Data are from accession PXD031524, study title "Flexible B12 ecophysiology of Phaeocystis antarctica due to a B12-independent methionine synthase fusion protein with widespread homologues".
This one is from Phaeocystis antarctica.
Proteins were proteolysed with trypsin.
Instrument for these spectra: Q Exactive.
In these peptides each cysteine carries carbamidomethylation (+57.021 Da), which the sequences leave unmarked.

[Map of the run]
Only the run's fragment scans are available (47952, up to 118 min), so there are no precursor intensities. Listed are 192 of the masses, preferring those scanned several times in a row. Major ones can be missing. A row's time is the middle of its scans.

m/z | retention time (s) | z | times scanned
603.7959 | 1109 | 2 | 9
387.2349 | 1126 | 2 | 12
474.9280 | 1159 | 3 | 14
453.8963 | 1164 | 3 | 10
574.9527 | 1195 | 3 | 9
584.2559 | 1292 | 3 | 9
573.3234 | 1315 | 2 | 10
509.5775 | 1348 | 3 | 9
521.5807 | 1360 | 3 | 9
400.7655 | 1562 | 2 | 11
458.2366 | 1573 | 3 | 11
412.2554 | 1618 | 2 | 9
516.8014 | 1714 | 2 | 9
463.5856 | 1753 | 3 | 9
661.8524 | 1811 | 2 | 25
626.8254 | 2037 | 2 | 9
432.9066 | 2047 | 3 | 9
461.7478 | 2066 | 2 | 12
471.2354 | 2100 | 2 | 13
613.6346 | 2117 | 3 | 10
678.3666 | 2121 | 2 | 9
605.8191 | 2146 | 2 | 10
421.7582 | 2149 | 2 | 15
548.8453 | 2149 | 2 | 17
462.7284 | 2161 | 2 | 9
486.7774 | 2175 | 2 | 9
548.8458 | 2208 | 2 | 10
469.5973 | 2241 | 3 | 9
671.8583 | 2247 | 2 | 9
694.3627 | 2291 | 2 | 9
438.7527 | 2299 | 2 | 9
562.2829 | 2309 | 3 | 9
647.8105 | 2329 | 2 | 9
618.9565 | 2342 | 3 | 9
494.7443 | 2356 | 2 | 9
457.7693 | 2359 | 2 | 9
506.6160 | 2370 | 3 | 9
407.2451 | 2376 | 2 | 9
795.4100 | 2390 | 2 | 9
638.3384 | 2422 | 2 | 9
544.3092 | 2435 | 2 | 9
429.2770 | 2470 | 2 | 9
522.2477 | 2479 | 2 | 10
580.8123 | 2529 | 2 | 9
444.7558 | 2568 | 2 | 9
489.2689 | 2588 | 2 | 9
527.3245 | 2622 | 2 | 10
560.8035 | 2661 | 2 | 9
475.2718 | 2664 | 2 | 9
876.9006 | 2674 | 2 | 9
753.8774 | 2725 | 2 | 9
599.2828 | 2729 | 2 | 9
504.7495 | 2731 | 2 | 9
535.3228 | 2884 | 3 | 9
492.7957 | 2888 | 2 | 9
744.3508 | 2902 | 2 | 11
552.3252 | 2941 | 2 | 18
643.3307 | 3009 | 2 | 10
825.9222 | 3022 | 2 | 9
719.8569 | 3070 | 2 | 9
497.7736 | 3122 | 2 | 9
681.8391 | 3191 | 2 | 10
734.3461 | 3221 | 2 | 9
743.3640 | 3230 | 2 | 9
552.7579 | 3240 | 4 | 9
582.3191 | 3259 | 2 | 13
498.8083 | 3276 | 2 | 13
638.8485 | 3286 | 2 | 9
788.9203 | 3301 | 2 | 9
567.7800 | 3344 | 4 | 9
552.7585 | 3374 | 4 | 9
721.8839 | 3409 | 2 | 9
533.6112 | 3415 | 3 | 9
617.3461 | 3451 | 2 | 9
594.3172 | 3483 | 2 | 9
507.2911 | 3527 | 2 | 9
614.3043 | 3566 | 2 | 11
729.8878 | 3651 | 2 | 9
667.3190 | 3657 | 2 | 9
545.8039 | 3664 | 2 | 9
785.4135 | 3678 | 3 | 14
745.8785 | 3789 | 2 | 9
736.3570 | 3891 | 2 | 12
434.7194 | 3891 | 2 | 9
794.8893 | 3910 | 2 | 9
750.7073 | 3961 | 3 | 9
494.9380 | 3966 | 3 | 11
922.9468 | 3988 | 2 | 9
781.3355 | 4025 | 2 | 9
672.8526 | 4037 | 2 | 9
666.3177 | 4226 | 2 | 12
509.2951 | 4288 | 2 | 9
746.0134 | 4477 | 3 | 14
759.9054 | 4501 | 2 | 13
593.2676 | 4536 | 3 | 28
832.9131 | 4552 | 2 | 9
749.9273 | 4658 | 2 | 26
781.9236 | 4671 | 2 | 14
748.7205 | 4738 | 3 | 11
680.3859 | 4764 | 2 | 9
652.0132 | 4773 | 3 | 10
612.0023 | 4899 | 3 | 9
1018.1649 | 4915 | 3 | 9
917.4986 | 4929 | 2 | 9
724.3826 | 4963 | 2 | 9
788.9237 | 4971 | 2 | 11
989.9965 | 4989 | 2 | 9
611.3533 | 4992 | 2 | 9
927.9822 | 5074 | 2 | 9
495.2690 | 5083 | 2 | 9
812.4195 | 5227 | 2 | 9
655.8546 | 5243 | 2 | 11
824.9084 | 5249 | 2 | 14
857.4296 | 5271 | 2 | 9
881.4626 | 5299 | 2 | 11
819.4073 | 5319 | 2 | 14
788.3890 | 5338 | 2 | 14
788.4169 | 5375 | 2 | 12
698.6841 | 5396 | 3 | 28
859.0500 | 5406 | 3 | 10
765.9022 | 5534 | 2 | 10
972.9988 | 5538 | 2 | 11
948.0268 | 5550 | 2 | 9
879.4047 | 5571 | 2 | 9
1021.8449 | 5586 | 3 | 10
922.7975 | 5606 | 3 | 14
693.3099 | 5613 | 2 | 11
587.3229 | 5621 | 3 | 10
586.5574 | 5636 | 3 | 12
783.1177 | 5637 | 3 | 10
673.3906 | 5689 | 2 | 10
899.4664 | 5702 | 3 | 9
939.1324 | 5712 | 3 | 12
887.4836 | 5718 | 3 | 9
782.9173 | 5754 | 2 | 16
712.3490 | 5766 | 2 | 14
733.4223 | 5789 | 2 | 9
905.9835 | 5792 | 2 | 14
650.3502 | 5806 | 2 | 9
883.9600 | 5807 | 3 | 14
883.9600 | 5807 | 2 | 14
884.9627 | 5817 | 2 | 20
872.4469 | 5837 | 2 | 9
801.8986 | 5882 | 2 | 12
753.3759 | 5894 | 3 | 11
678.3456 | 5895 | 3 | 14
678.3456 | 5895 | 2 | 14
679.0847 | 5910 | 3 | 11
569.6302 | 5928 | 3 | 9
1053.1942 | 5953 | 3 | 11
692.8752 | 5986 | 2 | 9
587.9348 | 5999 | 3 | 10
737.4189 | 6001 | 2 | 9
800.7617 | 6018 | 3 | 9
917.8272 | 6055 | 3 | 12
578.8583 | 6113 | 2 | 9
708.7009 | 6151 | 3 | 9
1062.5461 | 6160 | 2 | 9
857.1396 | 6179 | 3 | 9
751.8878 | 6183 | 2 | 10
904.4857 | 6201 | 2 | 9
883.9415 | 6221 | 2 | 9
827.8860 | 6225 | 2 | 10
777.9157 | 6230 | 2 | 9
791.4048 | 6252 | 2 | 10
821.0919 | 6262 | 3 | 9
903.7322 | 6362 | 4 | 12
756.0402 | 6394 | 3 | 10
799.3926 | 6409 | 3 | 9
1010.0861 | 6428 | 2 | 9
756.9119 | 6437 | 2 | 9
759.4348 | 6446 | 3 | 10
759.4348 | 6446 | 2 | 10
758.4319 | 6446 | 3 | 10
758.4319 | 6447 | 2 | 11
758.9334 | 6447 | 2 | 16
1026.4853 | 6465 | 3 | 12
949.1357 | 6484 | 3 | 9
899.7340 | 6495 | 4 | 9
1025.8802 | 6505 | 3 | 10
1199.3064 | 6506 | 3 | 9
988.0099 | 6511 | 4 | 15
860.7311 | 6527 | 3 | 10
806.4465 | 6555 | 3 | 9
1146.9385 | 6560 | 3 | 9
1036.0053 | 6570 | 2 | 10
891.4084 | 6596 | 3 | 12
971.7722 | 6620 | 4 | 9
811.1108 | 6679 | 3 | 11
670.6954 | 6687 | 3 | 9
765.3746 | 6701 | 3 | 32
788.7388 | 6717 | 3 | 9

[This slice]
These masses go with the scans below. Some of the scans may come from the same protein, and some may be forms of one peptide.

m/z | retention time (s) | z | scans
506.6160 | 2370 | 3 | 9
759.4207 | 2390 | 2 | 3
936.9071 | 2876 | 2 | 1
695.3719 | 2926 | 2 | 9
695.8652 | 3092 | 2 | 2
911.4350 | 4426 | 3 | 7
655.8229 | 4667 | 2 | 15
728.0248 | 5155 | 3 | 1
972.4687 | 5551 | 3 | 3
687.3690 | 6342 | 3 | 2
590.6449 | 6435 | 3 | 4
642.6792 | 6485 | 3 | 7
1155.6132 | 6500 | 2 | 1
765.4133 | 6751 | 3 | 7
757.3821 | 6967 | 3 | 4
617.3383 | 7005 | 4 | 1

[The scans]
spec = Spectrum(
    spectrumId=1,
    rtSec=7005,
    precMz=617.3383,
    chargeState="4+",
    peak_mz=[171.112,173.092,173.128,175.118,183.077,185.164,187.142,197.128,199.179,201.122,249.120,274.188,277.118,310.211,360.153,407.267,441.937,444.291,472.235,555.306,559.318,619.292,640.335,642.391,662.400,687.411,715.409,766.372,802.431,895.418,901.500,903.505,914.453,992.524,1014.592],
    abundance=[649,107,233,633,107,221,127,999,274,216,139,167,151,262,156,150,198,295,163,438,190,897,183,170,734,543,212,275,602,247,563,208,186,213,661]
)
Assignments:
  175.118 y1
  274.188 y2
  444.291 y4
  559.318 y5
  687.411 y6
  802.431 y7
  901.500 y8
  1014.592 y9
  662.400 y12 2+
  441.937 y12 3+
  472.235 b4
  619.292 b5
  766.372 b6
  895.418 b7
  171.112 internal-GI
  197.128 internal-PV
  249.120 internal-TF
  277.118 internal-FE
  310.211 internal-PVI
Leading candidate: RM[+15.9949]PAFFETFPVILVDKDGIVR, high

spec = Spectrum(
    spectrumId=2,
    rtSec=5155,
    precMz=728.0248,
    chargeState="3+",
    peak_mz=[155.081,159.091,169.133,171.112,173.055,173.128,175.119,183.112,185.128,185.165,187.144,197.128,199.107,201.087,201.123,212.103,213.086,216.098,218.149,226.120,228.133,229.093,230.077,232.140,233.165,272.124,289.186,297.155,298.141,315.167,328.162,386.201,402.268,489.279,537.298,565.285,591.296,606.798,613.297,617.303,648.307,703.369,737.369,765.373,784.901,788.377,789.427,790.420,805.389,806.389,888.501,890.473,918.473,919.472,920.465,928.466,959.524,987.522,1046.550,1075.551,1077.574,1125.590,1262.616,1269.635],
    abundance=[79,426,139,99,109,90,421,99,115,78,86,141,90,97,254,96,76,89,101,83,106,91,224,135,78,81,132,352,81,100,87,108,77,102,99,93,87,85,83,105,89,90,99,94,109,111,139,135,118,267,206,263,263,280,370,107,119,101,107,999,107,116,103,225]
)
Assignments:
  175.119 y1
  232.140 y2
  489.279 y4
  1075.551 y9
  1269.635 y11
  784.901 y13 2+
  920.465 y16 2+
  173.055 b2
  230.077 b3
  272.124 internal-AEA
  297.155 internal-KEG-H2O
  315.167 internal-KEG
  159.091 Imm-W
Leading candidate: GDGIAEAWLGHPVFQDKEGR, high

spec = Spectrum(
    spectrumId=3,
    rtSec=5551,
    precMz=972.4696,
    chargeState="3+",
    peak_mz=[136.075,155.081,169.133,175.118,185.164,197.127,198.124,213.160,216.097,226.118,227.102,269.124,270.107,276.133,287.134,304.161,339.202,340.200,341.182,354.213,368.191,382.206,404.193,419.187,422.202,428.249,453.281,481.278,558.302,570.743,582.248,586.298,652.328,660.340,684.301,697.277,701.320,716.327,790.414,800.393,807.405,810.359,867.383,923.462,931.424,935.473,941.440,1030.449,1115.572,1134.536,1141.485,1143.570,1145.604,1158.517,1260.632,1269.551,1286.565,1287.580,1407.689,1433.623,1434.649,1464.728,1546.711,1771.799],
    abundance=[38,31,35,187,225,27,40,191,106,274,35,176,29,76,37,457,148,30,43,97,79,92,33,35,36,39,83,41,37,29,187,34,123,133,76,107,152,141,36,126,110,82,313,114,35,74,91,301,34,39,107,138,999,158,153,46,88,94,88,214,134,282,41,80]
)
Assignments: none
Leading candidate: unassigned
A peptide near this m/z would explain some peaks: VLSQPDKDM[+15.9949]LPQIFQQYGLDYDER (3+, m/z 972.13): y1 175.118, b2 213.160, y2 304.161, y3 419.187, b4 428.249, y4 582.248, y5 697.277, y6 810.359, y7 867.383, y8 1030.449, b10 1143.570, y10 1286.565, y12 1546.711

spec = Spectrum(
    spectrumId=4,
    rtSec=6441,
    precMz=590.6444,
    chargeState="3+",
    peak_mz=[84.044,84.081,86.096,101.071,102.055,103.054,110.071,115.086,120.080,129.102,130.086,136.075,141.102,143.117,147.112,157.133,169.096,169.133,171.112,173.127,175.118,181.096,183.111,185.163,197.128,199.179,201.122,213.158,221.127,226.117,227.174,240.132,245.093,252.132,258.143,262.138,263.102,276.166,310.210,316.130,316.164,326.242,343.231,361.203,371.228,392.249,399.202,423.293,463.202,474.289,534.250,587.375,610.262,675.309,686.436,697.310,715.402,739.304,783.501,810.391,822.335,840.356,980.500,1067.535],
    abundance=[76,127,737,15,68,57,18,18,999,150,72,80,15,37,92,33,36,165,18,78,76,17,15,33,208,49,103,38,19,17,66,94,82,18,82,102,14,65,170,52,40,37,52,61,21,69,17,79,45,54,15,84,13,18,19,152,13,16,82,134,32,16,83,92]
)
Assignments:
  147.112 y1
  262.138 y2
  361.203 y3
  474.289 y4
  587.375 y5
  686.436 y6
  783.501 y7
  392.249 y7 2+
  245.093 b2
  316.130 b3
  463.202 b4
  610.262 b5
  739.304 b6
  840.356 b7
  129.102 y1-H2O
  130.086 y1-NH3
  181.096 b2-CH4SO
  252.132 b3-CH4SO
  399.202 b4-CH4SO
  675.309 b6-CH4SO
  822.335 b7-H2O
  141.102 internal-PA-CO
  169.096 internal-PA
  169.133 internal-PV-CO
  185.163 internal-VI-CO
  197.128 internal-PV
  199.179 internal-IL-CO
  213.158 internal-VI
  227.174 internal-IL
  310.210 internal-PVI
  316.164 internal-PAF
  326.242 internal-VIL
  423.293 internal-PVIL
  84.044 Imm-E-H2O
  84.081 Imm-K-NH3
  86.096 Imm-L/I
  102.055 Imm-E
  120.080 Imm-F
Leading candidate: M[+15.9949]PAFFETFPVILVDK, high

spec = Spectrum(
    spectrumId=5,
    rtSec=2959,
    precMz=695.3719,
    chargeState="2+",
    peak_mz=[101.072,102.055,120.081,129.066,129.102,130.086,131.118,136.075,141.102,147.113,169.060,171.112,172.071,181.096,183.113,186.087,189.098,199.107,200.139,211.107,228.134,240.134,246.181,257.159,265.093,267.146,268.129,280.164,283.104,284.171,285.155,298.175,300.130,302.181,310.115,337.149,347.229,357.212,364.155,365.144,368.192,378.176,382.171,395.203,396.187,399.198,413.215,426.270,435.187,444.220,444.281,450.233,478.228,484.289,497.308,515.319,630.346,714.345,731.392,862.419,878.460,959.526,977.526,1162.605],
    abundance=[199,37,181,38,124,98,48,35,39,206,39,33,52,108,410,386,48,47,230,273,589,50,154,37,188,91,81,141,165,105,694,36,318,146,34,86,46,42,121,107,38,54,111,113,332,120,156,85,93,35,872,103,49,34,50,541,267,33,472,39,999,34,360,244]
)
Assignments:
  147.113 y1
  246.181 y2
  347.229 y3
  444.281 y4
  515.319 y5
  630.346 y6
  731.392 y7
  878.460 y8
  977.526 y9
  1162.605 y11
  228.134 b2
  285.155 b3
  413.215 b4
  129.102 y1-H2O
  130.086 y1-NH3
  426.270 y4-H2O
  497.308 y5-H2O
  959.526 y9-H2O
  211.107 b2-NH3
  267.146 b3-H2O
  268.129 b3-NH3
  395.203 b4-H2O
  396.187 b4-NH3
  200.139 a2
  257.159 a3
  171.112 internal-PT-CO
  172.071 internal-NG
  181.096 internal-PT-H2O
  186.087 internal-GQ
  199.107 internal-PT
  280.164 internal-PTV-H2O
  298.175 internal-PTV
  300.130 internal-NGQ
  399.198 internal-NGQV
  435.187 internal-FTDA
  101.072 Imm-Q
  120.081 Imm-F
Leading candidate: LNGQVFTDAPTVK, high

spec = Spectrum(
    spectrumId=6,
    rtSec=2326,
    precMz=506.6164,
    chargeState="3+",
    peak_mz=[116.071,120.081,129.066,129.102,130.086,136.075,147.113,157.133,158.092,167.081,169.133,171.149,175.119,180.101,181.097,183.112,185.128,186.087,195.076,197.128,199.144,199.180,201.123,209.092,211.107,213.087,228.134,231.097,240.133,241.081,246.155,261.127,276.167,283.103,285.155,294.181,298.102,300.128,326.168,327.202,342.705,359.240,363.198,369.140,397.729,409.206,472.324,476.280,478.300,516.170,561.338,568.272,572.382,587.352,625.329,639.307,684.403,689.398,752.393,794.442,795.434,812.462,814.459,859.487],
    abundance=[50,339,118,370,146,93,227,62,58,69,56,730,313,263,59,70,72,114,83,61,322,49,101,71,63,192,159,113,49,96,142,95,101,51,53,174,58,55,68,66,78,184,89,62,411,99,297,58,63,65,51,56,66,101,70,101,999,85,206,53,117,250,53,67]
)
Relative to scan 5, the neutral mass is about 128.10 Da heavier. Shared peaks include scan 5's b2, b3 and y1. Shifted by that mass: scan 5's y4 to 572.382 (y5 here), y7 to 859.487 (y8 here).
Assignments:
  147.113 y1
  572.382 y5
  859.487 y8
  228.134 b2
  285.155 b3
  129.102 y1-H2O
  130.086 y1-NH3
  211.107 b2-NH3
  120.081 Imm-F
Leading candidate: LNGQVFTDAPTVKK, fairly high

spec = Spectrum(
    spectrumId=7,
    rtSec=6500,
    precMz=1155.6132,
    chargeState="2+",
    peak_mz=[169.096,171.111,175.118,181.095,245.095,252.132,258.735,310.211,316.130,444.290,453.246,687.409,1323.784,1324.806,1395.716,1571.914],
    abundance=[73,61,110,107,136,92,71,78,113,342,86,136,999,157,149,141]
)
Compared with scan 1, this peptide measures about 156.11 Da lighter. Shared peaks include that scan's y1, y4 and y6. Shifted by that mass: scan 1's b4 to 316.130 (b3 here).
Assignments:
  175.118 y1
  444.290 y4
  687.409 y6
  1323.784 y12
  1571.914 y14
  245.095 b2
  316.130 b3
  181.095 b2-CH4SO
  252.132 b3-CH4SO
  169.096 internal-PA
  171.111 internal-GI
  310.211 internal-PVI
Leading candidate: M[+15.9949]PAFFETFPVILVDKDGIVR, fairly high

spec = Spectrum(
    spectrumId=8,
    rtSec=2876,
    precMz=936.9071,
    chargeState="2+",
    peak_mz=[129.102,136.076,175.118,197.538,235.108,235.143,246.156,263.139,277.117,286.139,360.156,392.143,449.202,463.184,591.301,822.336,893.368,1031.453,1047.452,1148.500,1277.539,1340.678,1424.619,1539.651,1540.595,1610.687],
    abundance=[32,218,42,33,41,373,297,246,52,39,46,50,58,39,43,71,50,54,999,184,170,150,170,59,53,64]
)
Assignments:
  175.118 y1
  246.156 y2
  822.336 y7
  893.368 y8
  1047.452 y10
  1148.500 y11
  1277.539 y12
  1424.619 y13
  1539.651 y14
  1610.687 y15
  263.139 b2
  449.202 b4
  235.143 a2
  277.117 internal-FE
  286.139 internal-VAD
  392.143 internal-DFE
  463.184 internal-ADFE
  136.076 Imm-Y
Leading candidate: YVADFETPGACTAEDAR, high

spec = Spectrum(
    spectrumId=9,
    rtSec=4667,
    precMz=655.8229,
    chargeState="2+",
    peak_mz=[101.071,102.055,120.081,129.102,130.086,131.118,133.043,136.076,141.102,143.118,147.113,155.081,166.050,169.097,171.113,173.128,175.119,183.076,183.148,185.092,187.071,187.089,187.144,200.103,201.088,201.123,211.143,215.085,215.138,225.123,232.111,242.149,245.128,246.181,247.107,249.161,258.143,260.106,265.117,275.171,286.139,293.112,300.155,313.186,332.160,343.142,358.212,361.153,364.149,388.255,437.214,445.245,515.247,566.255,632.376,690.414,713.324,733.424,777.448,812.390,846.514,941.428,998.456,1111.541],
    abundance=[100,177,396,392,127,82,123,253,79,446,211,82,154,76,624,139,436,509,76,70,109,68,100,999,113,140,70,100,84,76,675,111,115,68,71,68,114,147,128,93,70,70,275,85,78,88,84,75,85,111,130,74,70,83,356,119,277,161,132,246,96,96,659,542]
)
Assignments:
  175.119 y1
  437.214 y3
  566.255 y4
  713.324 y5
  812.390 y6
  941.428 y7
  998.456 y8
  1111.541 y9
  200.103 b2
  313.186 b3
  183.076 b2-NH3
  286.139 internal-GEV
  300.155 internal-LGE
  101.071 Imm-Q
  102.055 Imm-E
  120.081 Imm-F
Leading candidate: AQLGEVFEFDR, high

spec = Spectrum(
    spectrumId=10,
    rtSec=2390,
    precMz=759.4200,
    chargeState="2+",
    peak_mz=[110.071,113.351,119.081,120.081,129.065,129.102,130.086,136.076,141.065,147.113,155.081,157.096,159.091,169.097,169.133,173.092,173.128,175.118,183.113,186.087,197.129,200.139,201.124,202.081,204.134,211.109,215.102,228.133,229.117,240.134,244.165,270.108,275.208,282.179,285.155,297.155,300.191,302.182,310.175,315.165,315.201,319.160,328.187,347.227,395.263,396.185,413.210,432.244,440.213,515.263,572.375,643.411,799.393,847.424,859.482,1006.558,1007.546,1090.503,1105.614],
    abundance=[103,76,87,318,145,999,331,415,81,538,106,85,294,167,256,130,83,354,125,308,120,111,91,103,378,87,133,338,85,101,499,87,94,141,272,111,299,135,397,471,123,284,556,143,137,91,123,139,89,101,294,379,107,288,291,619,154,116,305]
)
The same neutral mass as scan 6, in a different charge state. The peaks in common include scan 6's b2, b3, y1, y5 and y8.
Assignments:
  147.113 y1
  275.208 y2
  572.375 y5
  643.411 y6
  859.482 y8
  1006.558 y9
  1105.614 y10
  228.133 b2
  285.155 b3
  413.210 b4
  129.102 y1-H2O
  130.086 y1-NH3
  211.109 b2-NH3
  396.185 b4-NH3
  200.139 a2
  120.081 Imm-F
Leading candidate: LNGQVFTDAPTVKK, high

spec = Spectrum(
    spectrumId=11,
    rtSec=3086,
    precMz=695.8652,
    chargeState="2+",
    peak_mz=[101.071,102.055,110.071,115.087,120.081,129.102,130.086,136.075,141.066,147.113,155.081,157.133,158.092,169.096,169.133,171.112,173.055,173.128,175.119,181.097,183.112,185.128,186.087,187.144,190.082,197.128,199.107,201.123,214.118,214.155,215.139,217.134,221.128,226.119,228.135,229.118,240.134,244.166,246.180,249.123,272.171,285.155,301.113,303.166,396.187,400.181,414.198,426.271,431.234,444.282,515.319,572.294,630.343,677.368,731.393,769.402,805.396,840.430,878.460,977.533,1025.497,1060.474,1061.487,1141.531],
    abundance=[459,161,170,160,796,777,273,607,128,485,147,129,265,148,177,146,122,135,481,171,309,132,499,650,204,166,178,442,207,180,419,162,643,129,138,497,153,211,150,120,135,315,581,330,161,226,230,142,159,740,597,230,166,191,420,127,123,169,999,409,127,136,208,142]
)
Against scan 5, this peptide measures about 0.99 Da heavier. The peaks in common include scan 5's y1, y2, y4, y5, y6, y7, y8 and y9. Shifted by that mass: that scan's b2 to 229.118, b4 to 414.198.
Assignments:
  147.113 y1
  246.180 y2
  444.282 y4
  515.319 y5
  630.343 y6
  731.393 y7
  878.460 y8
  977.533 y9
  229.118 b2
  414.198 b4
  129.102 y1-H2O
  130.086 y1-NH3
  426.271 y4-H2O
  396.187 b4-H2O
  201.123 a2
  285.155 internal-GQV
  301.113 internal-N[+0.9840]GQ
  400.181 internal-N[+0.9840]GQV
  101.071 Imm-Q
  120.081 Imm-F
Leading candidate: LN[+0.9840]GQVFTDAPTVK, fairly high; or LNGQ[+0.9840]VFTDAPTVK, very low
The fragments leave the site open.

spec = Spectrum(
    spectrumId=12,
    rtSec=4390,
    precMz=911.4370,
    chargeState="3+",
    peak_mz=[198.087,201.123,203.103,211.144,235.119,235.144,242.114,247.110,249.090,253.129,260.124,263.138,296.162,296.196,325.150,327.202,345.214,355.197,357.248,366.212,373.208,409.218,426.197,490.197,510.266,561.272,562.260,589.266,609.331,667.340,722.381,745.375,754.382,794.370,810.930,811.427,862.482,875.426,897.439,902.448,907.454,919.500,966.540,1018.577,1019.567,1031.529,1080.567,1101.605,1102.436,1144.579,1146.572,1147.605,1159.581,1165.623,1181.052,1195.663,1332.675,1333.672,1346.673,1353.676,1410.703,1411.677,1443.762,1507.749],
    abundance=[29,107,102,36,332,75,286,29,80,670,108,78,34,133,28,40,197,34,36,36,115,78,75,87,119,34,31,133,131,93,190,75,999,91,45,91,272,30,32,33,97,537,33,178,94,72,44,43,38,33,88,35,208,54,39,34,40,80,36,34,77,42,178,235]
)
Assignments: none
Leading candidate: unknown
A peptide near this m/z would explain some peaks: VTLPGSTM[+15.9949]VGPGVVTSFR (2+, m/z 910.99): b2 201.123, y3 409.218, y4 510.266, y5 609.331, y8 862.482, y9 919.500, y13 1353.676, y14 1410.703, y15 1507.749

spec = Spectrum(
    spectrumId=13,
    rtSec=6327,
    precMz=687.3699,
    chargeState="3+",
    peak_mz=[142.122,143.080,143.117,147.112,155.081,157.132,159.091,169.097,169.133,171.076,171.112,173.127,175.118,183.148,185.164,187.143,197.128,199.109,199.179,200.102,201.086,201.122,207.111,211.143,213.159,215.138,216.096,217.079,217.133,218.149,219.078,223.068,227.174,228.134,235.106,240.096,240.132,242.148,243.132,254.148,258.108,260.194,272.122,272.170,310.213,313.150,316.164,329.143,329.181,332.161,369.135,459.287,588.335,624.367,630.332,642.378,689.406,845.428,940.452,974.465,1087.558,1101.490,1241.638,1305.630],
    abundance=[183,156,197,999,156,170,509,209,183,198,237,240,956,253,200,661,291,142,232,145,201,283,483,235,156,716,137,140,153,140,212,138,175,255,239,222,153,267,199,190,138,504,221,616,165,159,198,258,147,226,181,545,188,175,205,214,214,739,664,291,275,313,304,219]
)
Assignments:
  147.112 y1
  260.194 y2
  459.287 y4
  588.335 y5
  845.428 y7
  974.465 y8
  1087.558 y9
  1305.630 y11
  215.138 b2
  642.378 b7
  197.128 b2-H2O
  624.367 b7-H2O
  187.143 a2
  228.134 internal-AVG
  329.143 internal-QEA
  332.161 internal-LAM[+15.9949]
Leading candidate: LTSAVGLLAM[+15.9949]LEEQEAQIK, high

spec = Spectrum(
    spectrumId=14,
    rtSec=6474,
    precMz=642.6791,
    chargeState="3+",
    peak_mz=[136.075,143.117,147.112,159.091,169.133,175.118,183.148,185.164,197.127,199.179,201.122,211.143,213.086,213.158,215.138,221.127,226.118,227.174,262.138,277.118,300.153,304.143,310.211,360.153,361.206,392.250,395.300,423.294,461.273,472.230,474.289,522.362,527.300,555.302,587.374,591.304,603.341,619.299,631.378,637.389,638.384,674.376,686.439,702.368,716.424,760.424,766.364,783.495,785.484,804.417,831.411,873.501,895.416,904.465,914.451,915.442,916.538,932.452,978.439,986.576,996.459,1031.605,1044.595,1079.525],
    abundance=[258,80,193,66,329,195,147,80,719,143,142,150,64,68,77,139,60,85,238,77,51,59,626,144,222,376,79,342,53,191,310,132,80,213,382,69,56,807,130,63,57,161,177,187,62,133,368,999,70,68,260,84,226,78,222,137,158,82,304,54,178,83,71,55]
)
Against scan 4, the neutral mass is about 156.10 Da heavier. Recurring here: that scan's y1, y2, y3, y4, y5, y6, y7 and y7 2+. Shifted by that mass: that scan's b3 to 472.230 (b4 here), b4 to 619.299 (b5 here), b5 to 766.364 (b6 here), b6 to 895.416 (b7 here), b7 to 996.459 (b8 here).
Assignments:
  147.112 y1
  262.138 y2
  361.206 y3
  474.289 y4
  587.374 y5
  686.439 y6
  783.495 y7
  392.250 y7 2+
  1031.605 y9
  304.143 b2
  472.230 b4
  619.299 b5
  766.364 b6
  895.416 b7
  996.459 b8
  555.302 b5-CH4SO
  702.368 b6-CH4SO
  831.411 b7-CH4SO
  932.452 b8-CH4SO
  978.439 b8-H2O
  1079.525 b9-CH4SO
  591.304 a5
  169.133 internal-PV-CO
  185.164 internal-VI-CO
  197.127 internal-PV
  199.179 internal-IL-CO
  213.158 internal-VI
  227.174 internal-IL
  277.118 internal-FE
  310.211 internal-PVI
  423.294 internal-PVIL
  522.362 internal-PVILV
  637.389 internal-PVILVD
Leading candidate: RM[+15.9949]PAFFETFPVILVDK, high

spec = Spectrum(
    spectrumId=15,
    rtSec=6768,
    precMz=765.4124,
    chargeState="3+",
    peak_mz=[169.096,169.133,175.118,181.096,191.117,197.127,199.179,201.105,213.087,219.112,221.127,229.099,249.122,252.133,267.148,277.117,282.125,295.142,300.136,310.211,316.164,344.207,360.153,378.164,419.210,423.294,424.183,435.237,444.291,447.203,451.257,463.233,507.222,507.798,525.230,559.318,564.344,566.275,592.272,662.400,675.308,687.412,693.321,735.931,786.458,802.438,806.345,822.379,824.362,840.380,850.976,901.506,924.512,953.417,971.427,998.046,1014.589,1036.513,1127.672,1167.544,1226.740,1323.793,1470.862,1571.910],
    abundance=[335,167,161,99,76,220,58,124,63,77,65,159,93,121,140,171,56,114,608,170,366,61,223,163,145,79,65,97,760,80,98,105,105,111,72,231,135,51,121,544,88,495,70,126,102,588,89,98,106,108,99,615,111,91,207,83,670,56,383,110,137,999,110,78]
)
Against scan 7, this peptide measures about 16.00 Da lighter. Shared peaks include scan 7's y1, y4, y6, y12 and y14. Shifted by that mass: scan 7's b2 to 229.099, b3 to 300.136.
Assignments:
  175.118 y1
  444.291 y4
  559.318 y5
  687.412 y6
  344.207 y6 2+
  802.438 y7
  901.506 y8
  451.257 y8 2+
  1014.589 y9
  507.798 y9 2+
  1127.672 y10
  564.344 y10 2+
  1226.740 y11
  1323.793 y12
  662.400 y12 2+
  1470.862 y13
  735.931 y13 2+
  1571.910 y14
  786.458 y14 2+
  850.976 y15 2+
  924.512 y16 2+
  998.046 y17 2+
  229.099 b2
  300.136 b3
  447.203 b4
  824.362 b7
  971.427 b8
  1167.544 b10
  282.125 b3-H2O
  806.345 b7-H2O
  953.417 b8-H2O
  201.105 a2
  419.210 a4
  169.096 internal-PA
  169.133 internal-PV-CO
  191.117 internal-AF-CO
  197.127 internal-PV
  219.112 internal-AF
  221.127 internal-TF-CO
  249.122 internal-TF
  267.148 internal-FF-CO
  277.117 internal-FE
  295.142 internal-FF
  310.211 internal-PVI
  316.164 internal-PAF
  360.153 internal-FET-H2O
  378.164 internal-FET
  423.294 internal-PVIL
  424.183 internal-FFE
  463.233 internal-PAFF
  525.230 internal-FFET
  592.272 internal-PAFFE
  693.321 internal-PAFFET
Leading candidate: MPAFFETFPVILVDKDGIVR, high

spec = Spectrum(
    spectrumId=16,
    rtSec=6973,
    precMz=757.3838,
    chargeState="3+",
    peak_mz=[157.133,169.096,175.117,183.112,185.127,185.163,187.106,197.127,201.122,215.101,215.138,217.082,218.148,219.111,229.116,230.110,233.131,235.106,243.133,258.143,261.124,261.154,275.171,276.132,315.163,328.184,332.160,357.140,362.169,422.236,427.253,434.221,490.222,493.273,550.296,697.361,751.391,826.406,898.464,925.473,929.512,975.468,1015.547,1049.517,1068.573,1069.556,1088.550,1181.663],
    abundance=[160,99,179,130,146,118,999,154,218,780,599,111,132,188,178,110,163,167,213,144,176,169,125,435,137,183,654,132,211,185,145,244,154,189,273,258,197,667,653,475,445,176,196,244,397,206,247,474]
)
Assignments:
  275.171 y2
  422.236 y3
  493.273 y4
  550.296 y5
  697.361 y6
  826.406 y7
  925.473 y8
  215.101 b2
  362.169 b3
  490.222 b5
  975.468 b10
  1088.550 b11
  258.143 y2-NH3
  1069.556 y20-NH3 2+
  187.106 a2
  201.122 internal-EV-CO
  215.138 internal-LE-CO
  217.082 internal-SE
  219.111 internal-FA
  229.116 internal-EV
  243.133 internal-LE
  276.132 internal-FQ
  315.163 internal-GIGS
Leading candidate: DVFAGIGSEVLEQVEFGAFQK, high
Probable co-eluting peptide: LAM[+15.9949]IGIFGFLAESK (2+, m/z 756.91): b2 185.127, b3 332.160, y4 434.221, y7 751.391, y8 898.464

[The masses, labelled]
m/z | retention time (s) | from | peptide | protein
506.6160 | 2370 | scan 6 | LNGQVFTDAPTVKK | psbB
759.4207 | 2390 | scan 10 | LNGQVFTDAPTVKK | psbB
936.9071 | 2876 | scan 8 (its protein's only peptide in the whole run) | YVADFETPGACTAEDAR | MRH domain-containing protein (A0A7S0DXN5) (rests on one peptide)
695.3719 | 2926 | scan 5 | LNGQVFTDAPTVK | psbB
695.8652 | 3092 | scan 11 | LN[+0.9840]GQVFTDAPTVK (site uncertain) | psbB
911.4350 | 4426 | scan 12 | unassigned | -
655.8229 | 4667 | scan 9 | AQLGEVFEFDR | psbB
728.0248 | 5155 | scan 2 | GDGIAEAWLGHPVFQDKEGR | psbB
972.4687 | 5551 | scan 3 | unassigned | -
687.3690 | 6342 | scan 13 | LTSAVGLLAM[+15.9949]LEEQEAQIK | 26S proteasome non-ATPase regulatory subunit 1/RPN2 N-terminal domain-containing protein (A0A7S0I553)
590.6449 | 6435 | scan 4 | M[+15.9949]PAFFETFPVILVDK | psbB
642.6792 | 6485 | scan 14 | RM[+15.9949]PAFFETFPVILVDK | psbB
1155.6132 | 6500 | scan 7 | M[+15.9949]PAFFETFPVILVDKDGIVR | psbB
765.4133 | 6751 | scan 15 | MPAFFETFPVILVDKDGIVR | psbB
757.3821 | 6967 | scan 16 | DVFAGIGSEVLEQVEFGAFQK | psbB
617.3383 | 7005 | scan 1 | RM[+15.9949]PAFFETFPVILVDKDGIVR | psbB

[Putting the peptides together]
- Scans 1, 2, 4, 5, 6, 7, 9, 10, 11, 14, 15 and 16: 9 peptides of Photosystem II CP47 reaction center protein (psbB, G9FIA1). These scans cover residues 333-352, 358-378, 406-419, 424-434 and 477-497 of its 509 residues.